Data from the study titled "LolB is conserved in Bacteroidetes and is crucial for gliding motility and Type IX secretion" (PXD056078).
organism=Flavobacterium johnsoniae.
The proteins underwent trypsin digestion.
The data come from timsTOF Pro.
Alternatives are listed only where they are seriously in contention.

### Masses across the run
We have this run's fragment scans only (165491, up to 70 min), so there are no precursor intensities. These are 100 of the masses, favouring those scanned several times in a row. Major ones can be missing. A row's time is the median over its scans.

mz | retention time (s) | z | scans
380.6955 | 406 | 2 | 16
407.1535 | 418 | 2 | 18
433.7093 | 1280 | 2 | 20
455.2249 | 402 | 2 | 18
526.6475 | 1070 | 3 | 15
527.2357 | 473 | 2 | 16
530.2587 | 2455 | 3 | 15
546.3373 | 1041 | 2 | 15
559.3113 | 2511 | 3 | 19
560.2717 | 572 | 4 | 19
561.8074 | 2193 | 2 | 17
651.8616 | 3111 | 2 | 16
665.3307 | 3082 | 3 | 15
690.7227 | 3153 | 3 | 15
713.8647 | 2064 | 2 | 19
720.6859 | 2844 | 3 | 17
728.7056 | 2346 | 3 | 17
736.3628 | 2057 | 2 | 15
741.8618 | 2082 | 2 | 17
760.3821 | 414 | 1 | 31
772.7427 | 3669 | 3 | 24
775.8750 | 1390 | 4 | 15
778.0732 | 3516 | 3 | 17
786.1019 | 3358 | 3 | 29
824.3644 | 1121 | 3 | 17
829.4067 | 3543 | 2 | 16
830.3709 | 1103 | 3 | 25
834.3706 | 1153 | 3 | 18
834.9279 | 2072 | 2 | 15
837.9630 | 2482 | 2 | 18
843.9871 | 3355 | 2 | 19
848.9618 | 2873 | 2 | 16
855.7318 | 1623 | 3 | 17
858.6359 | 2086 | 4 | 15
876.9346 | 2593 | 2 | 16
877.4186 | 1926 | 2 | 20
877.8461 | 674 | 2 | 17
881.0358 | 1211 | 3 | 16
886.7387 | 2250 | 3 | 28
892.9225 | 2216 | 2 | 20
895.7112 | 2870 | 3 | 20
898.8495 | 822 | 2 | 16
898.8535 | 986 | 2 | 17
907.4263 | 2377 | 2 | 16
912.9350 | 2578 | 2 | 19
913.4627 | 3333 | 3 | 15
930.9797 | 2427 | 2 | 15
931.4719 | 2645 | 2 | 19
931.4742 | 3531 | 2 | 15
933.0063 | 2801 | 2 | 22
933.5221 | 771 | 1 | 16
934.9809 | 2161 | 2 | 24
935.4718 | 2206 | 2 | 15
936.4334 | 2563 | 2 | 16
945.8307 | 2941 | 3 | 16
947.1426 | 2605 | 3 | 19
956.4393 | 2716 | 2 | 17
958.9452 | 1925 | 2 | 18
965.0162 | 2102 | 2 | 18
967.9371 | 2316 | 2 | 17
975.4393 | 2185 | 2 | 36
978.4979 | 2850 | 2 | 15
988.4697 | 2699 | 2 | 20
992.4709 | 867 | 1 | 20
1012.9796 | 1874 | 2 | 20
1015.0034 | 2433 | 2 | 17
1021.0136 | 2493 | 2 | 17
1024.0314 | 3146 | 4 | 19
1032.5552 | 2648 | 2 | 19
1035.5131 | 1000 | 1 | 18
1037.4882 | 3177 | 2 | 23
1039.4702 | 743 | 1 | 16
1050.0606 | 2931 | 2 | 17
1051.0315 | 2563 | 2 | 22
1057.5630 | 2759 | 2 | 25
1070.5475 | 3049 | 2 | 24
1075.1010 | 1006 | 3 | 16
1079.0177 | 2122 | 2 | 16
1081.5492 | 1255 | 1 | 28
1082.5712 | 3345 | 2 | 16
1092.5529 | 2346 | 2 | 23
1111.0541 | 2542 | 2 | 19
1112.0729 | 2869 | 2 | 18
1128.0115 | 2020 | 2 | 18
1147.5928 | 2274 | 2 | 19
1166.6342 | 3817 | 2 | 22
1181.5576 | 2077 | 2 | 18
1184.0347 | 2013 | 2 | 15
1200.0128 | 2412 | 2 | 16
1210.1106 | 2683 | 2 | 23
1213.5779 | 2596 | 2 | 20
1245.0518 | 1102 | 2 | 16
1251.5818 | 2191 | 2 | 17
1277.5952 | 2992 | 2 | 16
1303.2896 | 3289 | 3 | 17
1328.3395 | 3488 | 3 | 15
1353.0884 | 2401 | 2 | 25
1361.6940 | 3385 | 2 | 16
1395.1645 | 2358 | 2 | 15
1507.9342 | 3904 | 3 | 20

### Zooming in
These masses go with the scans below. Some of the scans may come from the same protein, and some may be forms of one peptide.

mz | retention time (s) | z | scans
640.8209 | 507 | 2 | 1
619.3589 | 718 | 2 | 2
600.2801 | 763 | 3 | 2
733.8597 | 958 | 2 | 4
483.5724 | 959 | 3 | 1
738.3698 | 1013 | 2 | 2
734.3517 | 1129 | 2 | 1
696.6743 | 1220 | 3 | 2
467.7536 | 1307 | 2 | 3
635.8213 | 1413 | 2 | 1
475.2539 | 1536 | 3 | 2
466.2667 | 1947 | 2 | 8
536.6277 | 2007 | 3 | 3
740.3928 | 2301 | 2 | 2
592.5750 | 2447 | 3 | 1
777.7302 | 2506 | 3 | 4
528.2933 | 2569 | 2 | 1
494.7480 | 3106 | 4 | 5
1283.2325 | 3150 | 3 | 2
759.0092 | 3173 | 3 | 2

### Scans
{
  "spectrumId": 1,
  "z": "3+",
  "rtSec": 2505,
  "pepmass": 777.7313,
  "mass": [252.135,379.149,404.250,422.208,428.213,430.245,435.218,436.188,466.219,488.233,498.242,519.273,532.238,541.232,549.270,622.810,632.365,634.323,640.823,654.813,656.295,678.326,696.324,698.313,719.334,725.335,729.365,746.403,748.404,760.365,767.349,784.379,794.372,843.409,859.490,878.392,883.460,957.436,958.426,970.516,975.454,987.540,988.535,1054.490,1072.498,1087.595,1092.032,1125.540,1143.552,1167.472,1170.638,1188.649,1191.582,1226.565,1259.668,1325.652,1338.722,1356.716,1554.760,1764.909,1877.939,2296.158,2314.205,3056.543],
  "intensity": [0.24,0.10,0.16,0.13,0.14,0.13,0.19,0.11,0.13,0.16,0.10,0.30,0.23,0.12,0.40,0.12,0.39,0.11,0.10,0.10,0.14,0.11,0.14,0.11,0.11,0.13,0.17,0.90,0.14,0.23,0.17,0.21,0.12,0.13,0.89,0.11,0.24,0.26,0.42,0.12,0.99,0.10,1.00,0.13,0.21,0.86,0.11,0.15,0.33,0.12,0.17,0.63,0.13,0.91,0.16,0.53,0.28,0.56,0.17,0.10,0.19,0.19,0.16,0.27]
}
Possible identities:
* IGTYNPNTNPATVELNLDSAVK (99%)
Fragment matches: {"y4+": 404.250, "y8++": 430.245, "b4+": 435.218, "y5+": 519.273, "b5-NH3+": 532.238, "b5+": 549.270, "y6+": 632.365, "y7-NH3+": 729.365, "y7+": 746.403, "b7+": 760.365, "b8-H2O+": 843.409, "y8+": 859.490, "y17-NH3++": 883.460, "b9-H2O+": 957.436, "b9-NH3+": 958.426, "y9-H2O+": 970.516, "b9+": 975.454, "y9+": 988.535, "b10-H2O+": 1054.490, "b10+": 1072.498, "y10+": 1087.595, "b11-H2O+": 1125.540, "b11+": 1143.552, "y11-H2O+": 1170.638, "y11+": 1188.649, "b12-H2O+": 1226.565, "y12+": 1259.668, "b13-H2O+": 1325.652, "y13-H2O+": 1338.722, "y13+": 1356.716, "y17-H2O+": 1764.909}

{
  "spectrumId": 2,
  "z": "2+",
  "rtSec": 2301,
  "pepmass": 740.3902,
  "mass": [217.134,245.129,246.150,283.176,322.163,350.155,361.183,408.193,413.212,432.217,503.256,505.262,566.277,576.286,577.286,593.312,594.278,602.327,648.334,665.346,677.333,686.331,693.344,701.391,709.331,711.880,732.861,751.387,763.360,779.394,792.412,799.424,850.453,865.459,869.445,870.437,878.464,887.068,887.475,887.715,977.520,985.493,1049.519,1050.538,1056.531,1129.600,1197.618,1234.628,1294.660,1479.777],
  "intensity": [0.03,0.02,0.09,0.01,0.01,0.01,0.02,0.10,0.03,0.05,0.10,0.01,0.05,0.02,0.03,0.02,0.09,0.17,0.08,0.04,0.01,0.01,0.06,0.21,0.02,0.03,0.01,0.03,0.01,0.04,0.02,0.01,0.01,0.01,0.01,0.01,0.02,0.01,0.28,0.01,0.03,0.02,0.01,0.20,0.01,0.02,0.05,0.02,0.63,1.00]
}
Possible identities:
* GKPFYWVVAADAR (99%)
Fragment matches: {"int(PF-CO)": 217.134, "int(PF)": 245.129, "b3+": 283.176, "y3+": 361.183, "int(PFY)": 408.193, "b4-NH3+": 413.212, "y4+": 432.217, "y5+": 503.256, "b5-NH3+": 576.286, "b5+": 593.312, "y6+": 602.327, "int(PFYWV)": 693.344, "y7+": 701.391, "y12++": 711.880, "b6+": 779.394, "int(PFYWVV)": 792.412, "y8-NH3+": 870.437, "b7+": 878.464, "y8+": 887.475, "b8+": 977.520, "y9+": 1050.538, "y10+": 1197.618, "b11+": 1234.628, "y11+": 1294.660, "precursor+": 1479.777}

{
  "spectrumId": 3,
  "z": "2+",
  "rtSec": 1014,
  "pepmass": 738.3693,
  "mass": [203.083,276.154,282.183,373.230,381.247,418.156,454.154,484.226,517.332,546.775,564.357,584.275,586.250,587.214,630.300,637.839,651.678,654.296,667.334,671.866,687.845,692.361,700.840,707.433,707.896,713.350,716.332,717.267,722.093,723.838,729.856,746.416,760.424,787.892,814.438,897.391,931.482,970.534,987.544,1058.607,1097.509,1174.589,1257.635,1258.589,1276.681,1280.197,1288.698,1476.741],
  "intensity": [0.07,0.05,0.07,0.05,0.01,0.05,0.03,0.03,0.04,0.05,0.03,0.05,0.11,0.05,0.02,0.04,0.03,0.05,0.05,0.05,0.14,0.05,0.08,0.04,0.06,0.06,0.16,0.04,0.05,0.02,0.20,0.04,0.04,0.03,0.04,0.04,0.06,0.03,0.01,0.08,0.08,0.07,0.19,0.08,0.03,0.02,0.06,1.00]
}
Possible identities:
* NSTDANLNEIKEK (99%)
Fragment matches: {"y2+": 276.154, "b4+": 418.156, "y4+": 517.332, "y11++": 637.839, "b7+": 716.332, "precursor-NH3++": 729.856, "y6+": 760.424, "y8-NH3+": 970.534, "y8+": 987.544, "y11-NH3+": 1257.635}

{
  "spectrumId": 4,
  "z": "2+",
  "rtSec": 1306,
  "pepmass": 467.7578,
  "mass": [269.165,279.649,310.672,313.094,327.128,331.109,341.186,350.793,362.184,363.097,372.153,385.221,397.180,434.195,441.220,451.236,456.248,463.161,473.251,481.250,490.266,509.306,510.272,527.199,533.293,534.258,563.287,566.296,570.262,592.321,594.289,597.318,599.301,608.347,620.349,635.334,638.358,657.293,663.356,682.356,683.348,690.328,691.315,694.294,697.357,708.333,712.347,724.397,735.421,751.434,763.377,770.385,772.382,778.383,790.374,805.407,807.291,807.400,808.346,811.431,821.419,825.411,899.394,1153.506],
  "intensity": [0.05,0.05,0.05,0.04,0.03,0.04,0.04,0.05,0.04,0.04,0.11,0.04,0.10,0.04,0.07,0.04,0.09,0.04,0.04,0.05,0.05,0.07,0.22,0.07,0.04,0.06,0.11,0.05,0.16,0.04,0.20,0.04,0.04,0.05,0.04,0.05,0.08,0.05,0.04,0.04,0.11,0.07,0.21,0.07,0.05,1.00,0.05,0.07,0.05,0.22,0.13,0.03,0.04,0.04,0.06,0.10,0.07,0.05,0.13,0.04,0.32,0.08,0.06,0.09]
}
Possible identities: none found

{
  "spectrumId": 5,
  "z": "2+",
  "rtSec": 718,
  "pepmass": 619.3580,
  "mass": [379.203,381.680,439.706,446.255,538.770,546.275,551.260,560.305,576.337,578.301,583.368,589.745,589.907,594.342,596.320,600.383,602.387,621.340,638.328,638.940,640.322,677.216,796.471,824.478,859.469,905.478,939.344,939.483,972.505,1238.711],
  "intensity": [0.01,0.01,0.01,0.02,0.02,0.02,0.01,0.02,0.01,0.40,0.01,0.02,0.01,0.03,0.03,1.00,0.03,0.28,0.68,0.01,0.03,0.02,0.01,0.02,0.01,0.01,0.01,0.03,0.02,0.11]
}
Possible identities: unknown

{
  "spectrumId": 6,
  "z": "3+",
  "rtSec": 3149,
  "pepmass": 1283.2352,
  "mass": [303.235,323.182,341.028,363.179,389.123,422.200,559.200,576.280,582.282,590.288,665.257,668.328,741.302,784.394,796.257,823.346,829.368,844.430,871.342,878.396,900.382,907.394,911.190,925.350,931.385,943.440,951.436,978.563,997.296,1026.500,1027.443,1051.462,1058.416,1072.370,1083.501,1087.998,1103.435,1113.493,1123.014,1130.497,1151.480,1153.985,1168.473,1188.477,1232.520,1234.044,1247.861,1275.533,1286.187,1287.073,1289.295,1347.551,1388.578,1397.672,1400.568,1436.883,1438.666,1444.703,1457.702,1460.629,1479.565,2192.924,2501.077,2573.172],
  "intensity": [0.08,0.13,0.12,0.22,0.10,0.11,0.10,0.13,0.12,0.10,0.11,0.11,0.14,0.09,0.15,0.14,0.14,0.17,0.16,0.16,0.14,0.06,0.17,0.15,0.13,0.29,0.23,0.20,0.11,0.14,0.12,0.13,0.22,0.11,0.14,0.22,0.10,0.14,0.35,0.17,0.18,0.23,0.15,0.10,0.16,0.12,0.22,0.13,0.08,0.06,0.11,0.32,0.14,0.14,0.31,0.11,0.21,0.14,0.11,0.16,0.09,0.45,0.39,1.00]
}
Possible identities:
* AEADAIAAASATEEAATEEVAEAAEEAPAAEENNETTEA (60%)
Fragment matches: {"b9+": 784.394, "y12+": 1275.533, "b27+": 2573.172}

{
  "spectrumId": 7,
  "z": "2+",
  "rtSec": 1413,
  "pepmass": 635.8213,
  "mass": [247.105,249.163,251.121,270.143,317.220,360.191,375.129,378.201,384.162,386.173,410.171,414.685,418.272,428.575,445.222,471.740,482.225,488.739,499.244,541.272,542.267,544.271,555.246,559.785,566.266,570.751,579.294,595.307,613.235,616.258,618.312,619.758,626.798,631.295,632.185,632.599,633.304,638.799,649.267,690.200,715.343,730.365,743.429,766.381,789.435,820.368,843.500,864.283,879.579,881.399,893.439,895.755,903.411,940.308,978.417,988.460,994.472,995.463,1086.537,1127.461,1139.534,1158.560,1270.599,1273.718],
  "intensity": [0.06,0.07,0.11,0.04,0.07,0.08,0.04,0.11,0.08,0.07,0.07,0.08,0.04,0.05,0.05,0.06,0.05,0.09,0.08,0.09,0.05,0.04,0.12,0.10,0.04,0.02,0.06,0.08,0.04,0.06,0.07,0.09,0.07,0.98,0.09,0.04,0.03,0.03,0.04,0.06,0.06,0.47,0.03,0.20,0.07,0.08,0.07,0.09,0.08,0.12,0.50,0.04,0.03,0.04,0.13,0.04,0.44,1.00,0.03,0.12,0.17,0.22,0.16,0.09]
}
Possible identities:
* LYTYVSTMHR (99%)
Fragment matches: {"a2+": 249.163, "b3-H2O+": 360.191, "b3+": 378.201, "y8-H2O++": 488.739, "b4+": 541.272, "y4+": 544.271, "y9-NH3++": 570.751, "y5+": 631.295, "y6+": 730.365, "y7+": 893.439, "y8+": 994.472, "y9-H2O+": 1139.534}

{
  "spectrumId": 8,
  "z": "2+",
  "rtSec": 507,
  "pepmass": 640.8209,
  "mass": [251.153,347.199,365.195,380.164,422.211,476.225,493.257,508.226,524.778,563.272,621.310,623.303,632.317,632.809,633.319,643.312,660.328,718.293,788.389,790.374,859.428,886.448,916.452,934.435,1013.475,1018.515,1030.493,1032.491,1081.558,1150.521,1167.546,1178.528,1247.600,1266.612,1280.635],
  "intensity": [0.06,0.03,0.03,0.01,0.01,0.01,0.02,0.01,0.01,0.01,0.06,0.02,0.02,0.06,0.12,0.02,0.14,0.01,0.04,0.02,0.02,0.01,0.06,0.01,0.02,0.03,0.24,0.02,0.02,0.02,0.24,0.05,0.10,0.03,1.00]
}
Possible identities:
* LHNGAQPTDTAR (99%)
Fragment matches: {"b2+": 251.153, "y3+": 347.199, "b3+": 365.195, "b4+": 422.211, "b5-NH3+": 476.225, "b5+": 493.257, "y5+": 563.272, "b6+": 621.310, "precursor-NH3++": 632.317, "y6-NH3+": 643.312, "y6+": 660.328, "y7+": 788.389, "y8+": 859.428, "y9+": 916.452, "b9+": 934.435, "y10-NH3+": 1013.475, "y10+": 1030.493, "y11-NH3+": 1150.521, "y11+": 1167.546, "precursor+": 1280.635}

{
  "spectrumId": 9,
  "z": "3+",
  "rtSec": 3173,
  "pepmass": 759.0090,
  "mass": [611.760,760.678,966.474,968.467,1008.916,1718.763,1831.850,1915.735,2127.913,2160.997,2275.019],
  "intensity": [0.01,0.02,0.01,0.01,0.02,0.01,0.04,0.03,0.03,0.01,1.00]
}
Possible identities: unidentified

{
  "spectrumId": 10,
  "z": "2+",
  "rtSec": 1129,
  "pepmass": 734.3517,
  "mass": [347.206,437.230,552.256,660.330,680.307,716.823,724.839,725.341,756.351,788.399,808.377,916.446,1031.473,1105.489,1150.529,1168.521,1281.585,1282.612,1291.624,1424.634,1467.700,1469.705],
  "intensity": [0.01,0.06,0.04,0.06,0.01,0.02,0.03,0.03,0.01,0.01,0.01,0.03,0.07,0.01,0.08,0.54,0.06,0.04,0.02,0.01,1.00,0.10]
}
Against scan 8, the neutral mass is about 187.06 Da heavier. The peaks in common include that scan's y3+, y6+, y7+ and y9+. Shifted by that mass: scan 8's b3+ to 552.256 (b4+ here), b5+ to 680.307 (b6+ here), b6+ to 808.377 (b7+ here).
Possible identities:
* WLHN(+0.98)GAQPTDTAR (99%)
Fragment matches: {"y3+": 347.206, "b3+": 437.230, "b4+": 552.256, "y6+": 660.330, "b6+": 680.307, "precursor-H2O++": 725.341, "y7+": 788.399, "b7+": 808.377, "y9+": 916.446, "y10+": 1031.473, "y11-H2O+": 1150.529, "y11+": 1168.521, "precursor+": 1467.700}

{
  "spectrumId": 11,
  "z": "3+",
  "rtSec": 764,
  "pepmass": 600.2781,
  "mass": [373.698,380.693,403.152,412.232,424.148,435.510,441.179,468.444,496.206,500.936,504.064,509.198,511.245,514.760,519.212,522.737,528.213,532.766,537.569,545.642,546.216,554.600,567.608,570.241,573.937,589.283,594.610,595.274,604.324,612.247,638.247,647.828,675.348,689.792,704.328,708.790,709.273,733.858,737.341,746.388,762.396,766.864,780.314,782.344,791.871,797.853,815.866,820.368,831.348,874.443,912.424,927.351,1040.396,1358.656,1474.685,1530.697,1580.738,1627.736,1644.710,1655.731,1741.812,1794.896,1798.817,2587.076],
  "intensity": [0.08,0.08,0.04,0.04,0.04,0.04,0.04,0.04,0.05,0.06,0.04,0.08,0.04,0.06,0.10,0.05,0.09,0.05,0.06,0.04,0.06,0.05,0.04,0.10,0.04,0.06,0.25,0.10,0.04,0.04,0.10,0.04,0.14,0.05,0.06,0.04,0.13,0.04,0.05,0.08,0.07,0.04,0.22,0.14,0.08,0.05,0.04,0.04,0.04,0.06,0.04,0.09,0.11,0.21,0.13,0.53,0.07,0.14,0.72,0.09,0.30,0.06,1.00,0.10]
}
Possible identities: no confident match
Some peaks fit a peptide that may have been co-isolated: KNTPYAAQM(+15.99)AAEDC(+57.02)SK, 3+, precursor 600.93. Ions: y5+ 638.247, b6+ 675.348, b7+ 746.388, y7+ 780.314, b8+ 874.443, y8+ 927.351

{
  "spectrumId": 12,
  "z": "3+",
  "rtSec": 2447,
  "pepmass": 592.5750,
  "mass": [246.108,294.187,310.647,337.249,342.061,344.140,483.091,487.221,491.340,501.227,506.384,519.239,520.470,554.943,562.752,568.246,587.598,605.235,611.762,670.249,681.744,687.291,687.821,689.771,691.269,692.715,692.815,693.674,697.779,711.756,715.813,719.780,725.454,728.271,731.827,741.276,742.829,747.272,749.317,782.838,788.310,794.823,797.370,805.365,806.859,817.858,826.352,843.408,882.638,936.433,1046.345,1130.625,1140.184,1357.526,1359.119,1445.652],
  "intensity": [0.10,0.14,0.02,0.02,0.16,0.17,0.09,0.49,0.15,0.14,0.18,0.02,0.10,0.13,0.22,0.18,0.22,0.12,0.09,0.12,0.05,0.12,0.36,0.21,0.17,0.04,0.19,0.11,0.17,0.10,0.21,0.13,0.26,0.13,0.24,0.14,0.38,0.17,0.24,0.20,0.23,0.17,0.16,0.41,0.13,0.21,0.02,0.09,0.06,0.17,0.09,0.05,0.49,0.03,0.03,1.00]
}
Possible identities: no peptide assigned

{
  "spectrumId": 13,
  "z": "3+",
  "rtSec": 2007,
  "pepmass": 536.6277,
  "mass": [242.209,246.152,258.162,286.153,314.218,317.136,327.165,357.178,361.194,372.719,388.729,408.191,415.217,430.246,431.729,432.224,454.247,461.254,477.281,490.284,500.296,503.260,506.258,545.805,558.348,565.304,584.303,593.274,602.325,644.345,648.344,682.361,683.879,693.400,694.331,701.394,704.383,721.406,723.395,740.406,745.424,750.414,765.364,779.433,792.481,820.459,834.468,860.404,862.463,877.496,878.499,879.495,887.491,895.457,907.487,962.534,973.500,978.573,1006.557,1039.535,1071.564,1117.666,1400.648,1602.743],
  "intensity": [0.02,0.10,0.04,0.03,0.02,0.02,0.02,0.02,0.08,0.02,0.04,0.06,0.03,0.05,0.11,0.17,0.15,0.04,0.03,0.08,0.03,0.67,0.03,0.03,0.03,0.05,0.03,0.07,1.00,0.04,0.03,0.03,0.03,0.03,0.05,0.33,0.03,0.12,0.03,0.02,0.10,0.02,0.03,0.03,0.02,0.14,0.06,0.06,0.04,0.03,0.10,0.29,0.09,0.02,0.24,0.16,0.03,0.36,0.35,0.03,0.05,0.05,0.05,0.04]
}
Against scan 2, the neutral mass is about 128.10 Da heavier. Shared peaks include scan 2's y4+, y5+, y6+, y7+ and y8+. Shifted by that mass: scan 2's b5+ to 721.406 (b6+ here), b6+ to 907.487 (b7+ here), b7+ to 1006.557 (b8+ here).
Possible identities:
* KGKPFYWVVAADAR (99%)
Fragment matches: {"y2+": 246.152, "b3+": 314.218, "int(VAAD)": 357.178, "int(PFY)": 408.191, "int(GKPF)": 430.246, "y4+": 432.224, "b7++": 454.247, "y5+": 503.260, "b5+": 558.348, "y6+": 602.325, "y7+": 701.394, "b6-NH3+": 704.383, "b6+": 721.406, "a7+": 879.495, "y8+": 887.491, "b7+": 907.487, "b8+": 1006.557}

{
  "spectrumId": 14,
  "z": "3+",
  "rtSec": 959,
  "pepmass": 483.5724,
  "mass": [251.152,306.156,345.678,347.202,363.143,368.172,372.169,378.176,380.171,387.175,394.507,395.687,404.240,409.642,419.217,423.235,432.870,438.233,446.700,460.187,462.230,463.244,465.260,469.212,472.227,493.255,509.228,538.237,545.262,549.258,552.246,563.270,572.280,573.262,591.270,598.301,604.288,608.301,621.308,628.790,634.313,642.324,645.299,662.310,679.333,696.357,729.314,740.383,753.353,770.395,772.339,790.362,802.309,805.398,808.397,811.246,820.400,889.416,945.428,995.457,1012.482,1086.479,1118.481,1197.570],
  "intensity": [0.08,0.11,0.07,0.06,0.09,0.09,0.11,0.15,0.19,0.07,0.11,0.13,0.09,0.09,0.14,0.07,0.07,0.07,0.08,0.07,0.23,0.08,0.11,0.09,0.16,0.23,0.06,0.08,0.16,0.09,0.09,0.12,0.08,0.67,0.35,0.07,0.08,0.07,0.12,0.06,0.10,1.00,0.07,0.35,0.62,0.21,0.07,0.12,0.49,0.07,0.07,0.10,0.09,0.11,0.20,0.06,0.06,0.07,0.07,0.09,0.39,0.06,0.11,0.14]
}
Possible identities:
* WLHNGAQPT(-18.01)DTAR (85%)
Fragment matches: {"int(LH)": 251.152, "y3+": 347.202, "int(HNGA)": 380.171, "b7-NH3++": 395.687, "b3-H2O+": 419.217, "y4+": 462.230, "y5+": 545.262, "b5-NH3+": 591.270, "b5+": 608.301, "b12-H2O++": 628.790, "y6+": 642.324, "b6-NH3+": 662.310, "b6+": 679.333, "y7-NH3+": 753.353, "b7-NH3+": 790.362, "y10-NH3+": 995.457, "y10+": 1012.482}

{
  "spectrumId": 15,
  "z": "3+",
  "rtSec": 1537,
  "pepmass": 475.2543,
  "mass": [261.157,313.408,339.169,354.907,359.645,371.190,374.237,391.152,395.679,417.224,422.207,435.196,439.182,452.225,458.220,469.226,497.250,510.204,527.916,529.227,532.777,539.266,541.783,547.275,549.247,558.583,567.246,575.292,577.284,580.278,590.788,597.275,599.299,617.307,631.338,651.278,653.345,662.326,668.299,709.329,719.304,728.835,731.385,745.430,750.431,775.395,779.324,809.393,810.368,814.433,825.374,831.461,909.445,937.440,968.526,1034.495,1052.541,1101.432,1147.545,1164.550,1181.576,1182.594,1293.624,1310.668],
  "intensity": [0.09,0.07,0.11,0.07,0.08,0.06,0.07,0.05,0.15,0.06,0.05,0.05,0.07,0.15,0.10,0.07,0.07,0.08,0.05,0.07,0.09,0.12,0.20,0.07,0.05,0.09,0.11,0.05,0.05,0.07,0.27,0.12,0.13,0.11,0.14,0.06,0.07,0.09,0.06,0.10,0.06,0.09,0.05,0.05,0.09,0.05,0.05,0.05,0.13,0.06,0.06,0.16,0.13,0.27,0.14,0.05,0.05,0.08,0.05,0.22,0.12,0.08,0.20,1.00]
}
Possible identities:
* ILDNHSLEQLNK (99%)
Fragment matches: {"y2+": 261.157, "y3+": 374.237, "int(NHSL)": 452.225, "y9-H2O++": 532.777, "y9++": 541.783, "b5-H2O+": 575.292, "y10-NH3++": 590.788, "y10++": 599.299, "y5+": 631.338, "b6-H2O+": 662.326, "b7-H2O+": 775.395, "y7-NH3+": 814.433, "y7+": 831.461, "y8+": 968.526, "y11-NH3+": 1293.624, "y11+": 1310.668}

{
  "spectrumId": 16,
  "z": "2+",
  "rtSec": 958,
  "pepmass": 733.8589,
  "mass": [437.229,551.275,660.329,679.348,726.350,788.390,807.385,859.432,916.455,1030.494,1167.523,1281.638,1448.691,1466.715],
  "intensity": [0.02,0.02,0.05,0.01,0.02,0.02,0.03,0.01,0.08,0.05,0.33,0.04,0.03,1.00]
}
Relative to scan 10, this peptide measures about 0.99 Da lighter. Recurring here: scan 10's b3+, y6+, y7+ and y9+. Shifted by that mass: that scan's b4+ to 551.275, b7+ to 807.385, y10+ to 1030.494.
Possible identities:
* WLHNGAQPTDTAR (90%)
Fragment matches: {"b3+": 437.229, "b4+": 551.275, "y6+": 660.329, "y7+": 788.390, "b7+": 807.385, "y8+": 859.432, "y9+": 916.455, "y10+": 1030.494, "precursor+": 1466.715}

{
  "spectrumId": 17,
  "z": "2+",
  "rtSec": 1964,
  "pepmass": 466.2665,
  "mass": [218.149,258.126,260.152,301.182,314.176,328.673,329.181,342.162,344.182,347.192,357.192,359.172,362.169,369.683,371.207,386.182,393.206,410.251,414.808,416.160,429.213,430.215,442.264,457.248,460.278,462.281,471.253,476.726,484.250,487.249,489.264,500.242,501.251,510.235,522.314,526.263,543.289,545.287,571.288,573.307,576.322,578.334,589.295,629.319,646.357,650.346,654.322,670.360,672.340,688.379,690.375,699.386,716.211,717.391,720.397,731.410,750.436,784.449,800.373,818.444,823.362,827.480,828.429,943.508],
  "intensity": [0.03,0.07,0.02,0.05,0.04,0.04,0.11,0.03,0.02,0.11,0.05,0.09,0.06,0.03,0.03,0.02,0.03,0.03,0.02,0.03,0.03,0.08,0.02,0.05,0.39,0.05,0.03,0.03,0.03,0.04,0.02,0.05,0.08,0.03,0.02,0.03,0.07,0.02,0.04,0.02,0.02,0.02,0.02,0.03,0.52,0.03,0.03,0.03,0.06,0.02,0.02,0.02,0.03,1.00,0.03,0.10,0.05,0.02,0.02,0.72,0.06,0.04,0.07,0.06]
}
Possible identities:
* LTAWLEAK (99%)
Fragment matches: {"y2+": 218.149, "int(AW)": 258.126, "y3-H2O+": 329.181, "y3+": 347.192, "int(TAW)": 359.172, "int(AWL)": 371.207, "int(WLE)": 429.213, "y4-H2O+": 442.264, "y4+": 460.278, "y5-NH3+": 629.319, "y5+": 646.357, "y6-H2O+": 699.386, "y6+": 717.391, "y7+": 818.444}

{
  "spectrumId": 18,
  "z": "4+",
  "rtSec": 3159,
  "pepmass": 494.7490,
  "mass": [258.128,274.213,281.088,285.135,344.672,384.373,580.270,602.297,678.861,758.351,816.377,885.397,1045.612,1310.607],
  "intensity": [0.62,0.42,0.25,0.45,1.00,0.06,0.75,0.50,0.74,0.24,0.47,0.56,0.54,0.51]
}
Possible identities:
* EHLYQSWKSKSTYYR (60%)
Fragment matches: {"b9++": 580.270, "y4+": 602.297, "b6+": 758.351}

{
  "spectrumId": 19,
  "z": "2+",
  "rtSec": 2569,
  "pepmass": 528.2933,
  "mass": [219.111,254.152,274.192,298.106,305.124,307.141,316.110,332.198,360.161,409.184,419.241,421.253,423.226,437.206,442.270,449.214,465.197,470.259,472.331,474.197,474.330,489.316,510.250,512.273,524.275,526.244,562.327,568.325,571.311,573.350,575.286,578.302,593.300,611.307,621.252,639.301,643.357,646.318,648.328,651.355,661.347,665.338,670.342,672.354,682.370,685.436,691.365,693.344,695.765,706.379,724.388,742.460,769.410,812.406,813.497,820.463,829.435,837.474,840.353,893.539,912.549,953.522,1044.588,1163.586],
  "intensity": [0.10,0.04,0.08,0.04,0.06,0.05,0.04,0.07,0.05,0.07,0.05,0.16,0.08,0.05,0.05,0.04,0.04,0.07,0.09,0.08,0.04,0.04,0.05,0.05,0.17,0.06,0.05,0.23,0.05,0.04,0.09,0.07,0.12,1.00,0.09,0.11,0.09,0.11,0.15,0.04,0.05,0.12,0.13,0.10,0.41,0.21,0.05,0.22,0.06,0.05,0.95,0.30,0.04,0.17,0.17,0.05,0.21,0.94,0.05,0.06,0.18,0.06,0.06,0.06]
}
Possible identities:
* AFLLSTFEK (99%)
Fragment matches: {"b2+": 219.111, "b3+": 332.198, "y7++": 419.241, "y3+": 423.226, "int(STFE)": 465.197, "y4+": 524.275, "y5-H2O+": 593.300, "y5+": 611.307, "y6-H2O+": 706.379, "y6+": 724.388, "y7+": 837.474}

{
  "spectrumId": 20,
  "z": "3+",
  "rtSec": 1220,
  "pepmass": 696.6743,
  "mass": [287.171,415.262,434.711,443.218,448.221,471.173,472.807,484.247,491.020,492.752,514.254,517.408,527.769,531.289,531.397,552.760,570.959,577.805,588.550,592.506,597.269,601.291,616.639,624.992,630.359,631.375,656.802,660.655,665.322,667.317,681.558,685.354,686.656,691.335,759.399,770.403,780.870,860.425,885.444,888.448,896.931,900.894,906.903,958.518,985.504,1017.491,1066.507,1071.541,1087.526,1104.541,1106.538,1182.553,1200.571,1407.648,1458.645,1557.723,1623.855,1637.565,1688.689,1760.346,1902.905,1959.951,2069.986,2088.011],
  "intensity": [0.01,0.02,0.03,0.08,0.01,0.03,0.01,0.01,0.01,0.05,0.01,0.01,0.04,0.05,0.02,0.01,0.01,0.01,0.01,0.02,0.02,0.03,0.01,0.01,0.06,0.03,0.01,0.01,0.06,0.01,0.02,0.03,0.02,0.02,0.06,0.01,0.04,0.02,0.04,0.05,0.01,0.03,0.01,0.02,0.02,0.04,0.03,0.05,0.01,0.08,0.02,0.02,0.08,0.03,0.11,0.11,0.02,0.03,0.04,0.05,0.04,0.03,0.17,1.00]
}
Possible identities:
* KGTKPEEDVSEEEVNEIR (99%)
Fragment matches: {"b3+": 287.171, "b4+": 415.262, "b8-NH3++": 434.711, "b8++": 443.218, "int(PEED)": 471.173, "b9-NH3++": 484.247, "b9++": 492.752, "y4-NH3+": 514.254, "y4+": 531.289, "y9++": 552.760, "y5+": 630.359, "b12-NH3++": 656.802, "b12++": 665.322, "y6+": 759.399, "b7+": 770.403, "b8+": 885.444, "y7+": 888.448, "b16++": 900.894, "y8+": 1017.491, "b10+": 1071.541, "b11-H2O+": 1182.553, "b11+": 1200.571, "b13+": 1458.645, "b14+": 1557.723, "y16+": 1902.905, "y17+": 1959.951, "precursor+": 2088.011}

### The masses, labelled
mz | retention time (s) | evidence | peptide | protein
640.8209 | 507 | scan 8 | LHNGAQPTDTAR | rpsP
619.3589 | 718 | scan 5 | unlabelled | -
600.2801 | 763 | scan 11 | unlabelled | -
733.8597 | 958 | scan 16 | WLHNGAQPTDTAR | rpsP
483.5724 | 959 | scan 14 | WLHNGAQPT(-18.01)DTAR | rpsP
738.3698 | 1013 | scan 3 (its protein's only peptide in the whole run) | NSTDANLNEIKEK | TonB-dependent Receptor Plug Domain (A0A1M5V145) (rests on one peptide)
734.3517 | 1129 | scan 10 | WLHN(+0.98)GAQPTDTAR | rpsP
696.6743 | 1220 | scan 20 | KGTKPEEDVSEEEVNEIR | DinB-like domain-containing protein (A5FM01)
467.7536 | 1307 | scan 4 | unlabelled | -
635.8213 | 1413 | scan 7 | LYTYVSTMHR | DUF1343 domain-containing protein (A0A1J7CDY7)
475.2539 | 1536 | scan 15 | ILDNHSLEQLNK | DinB-like domain-containing protein (A5FM01)
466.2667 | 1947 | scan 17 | LTAWLEAK | rpsP
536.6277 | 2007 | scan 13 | KGKPFYWVVAADAR | rpsP
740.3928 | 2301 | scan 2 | GKPFYWVVAADAR | rpsP
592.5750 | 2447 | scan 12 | unlabelled | -
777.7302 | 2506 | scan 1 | IGTYNPNTNPATVELNLDSAVK | rpsP
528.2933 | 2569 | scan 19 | AFLLSTFEK | DinB-like domain-containing protein (A5FM01)
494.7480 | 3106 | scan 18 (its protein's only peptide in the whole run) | EHLYQSWKSKSTYYR (uncertain) | Pentapeptide repeat protein (A5FHI7), if the peptide is right (rests on one peptide)
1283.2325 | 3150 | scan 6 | AEADAIAAASATEEAATEEVAEAAEEAPAAEENNETTEA (uncertain) | rpsP, if the peptide is right
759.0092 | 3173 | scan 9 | unlabelled | -

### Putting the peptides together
- Scans 1, 2, 8, 10, 13, 14, 16 and 17: 6 peptides of Small ribosomal subunit protein bS16 (rpsP, A5FKD9). These scans cover residues 13-26, 37-71 and 103-110 of its 188 residues. Scan 6 may belong here too.
- Scans 15, 19 and 20: 3 peptides of DinB-like domain-containing protein (Fjoh_0739, A5FM01). These scans cover residues 18-29 and 73-99 of its 151 residues.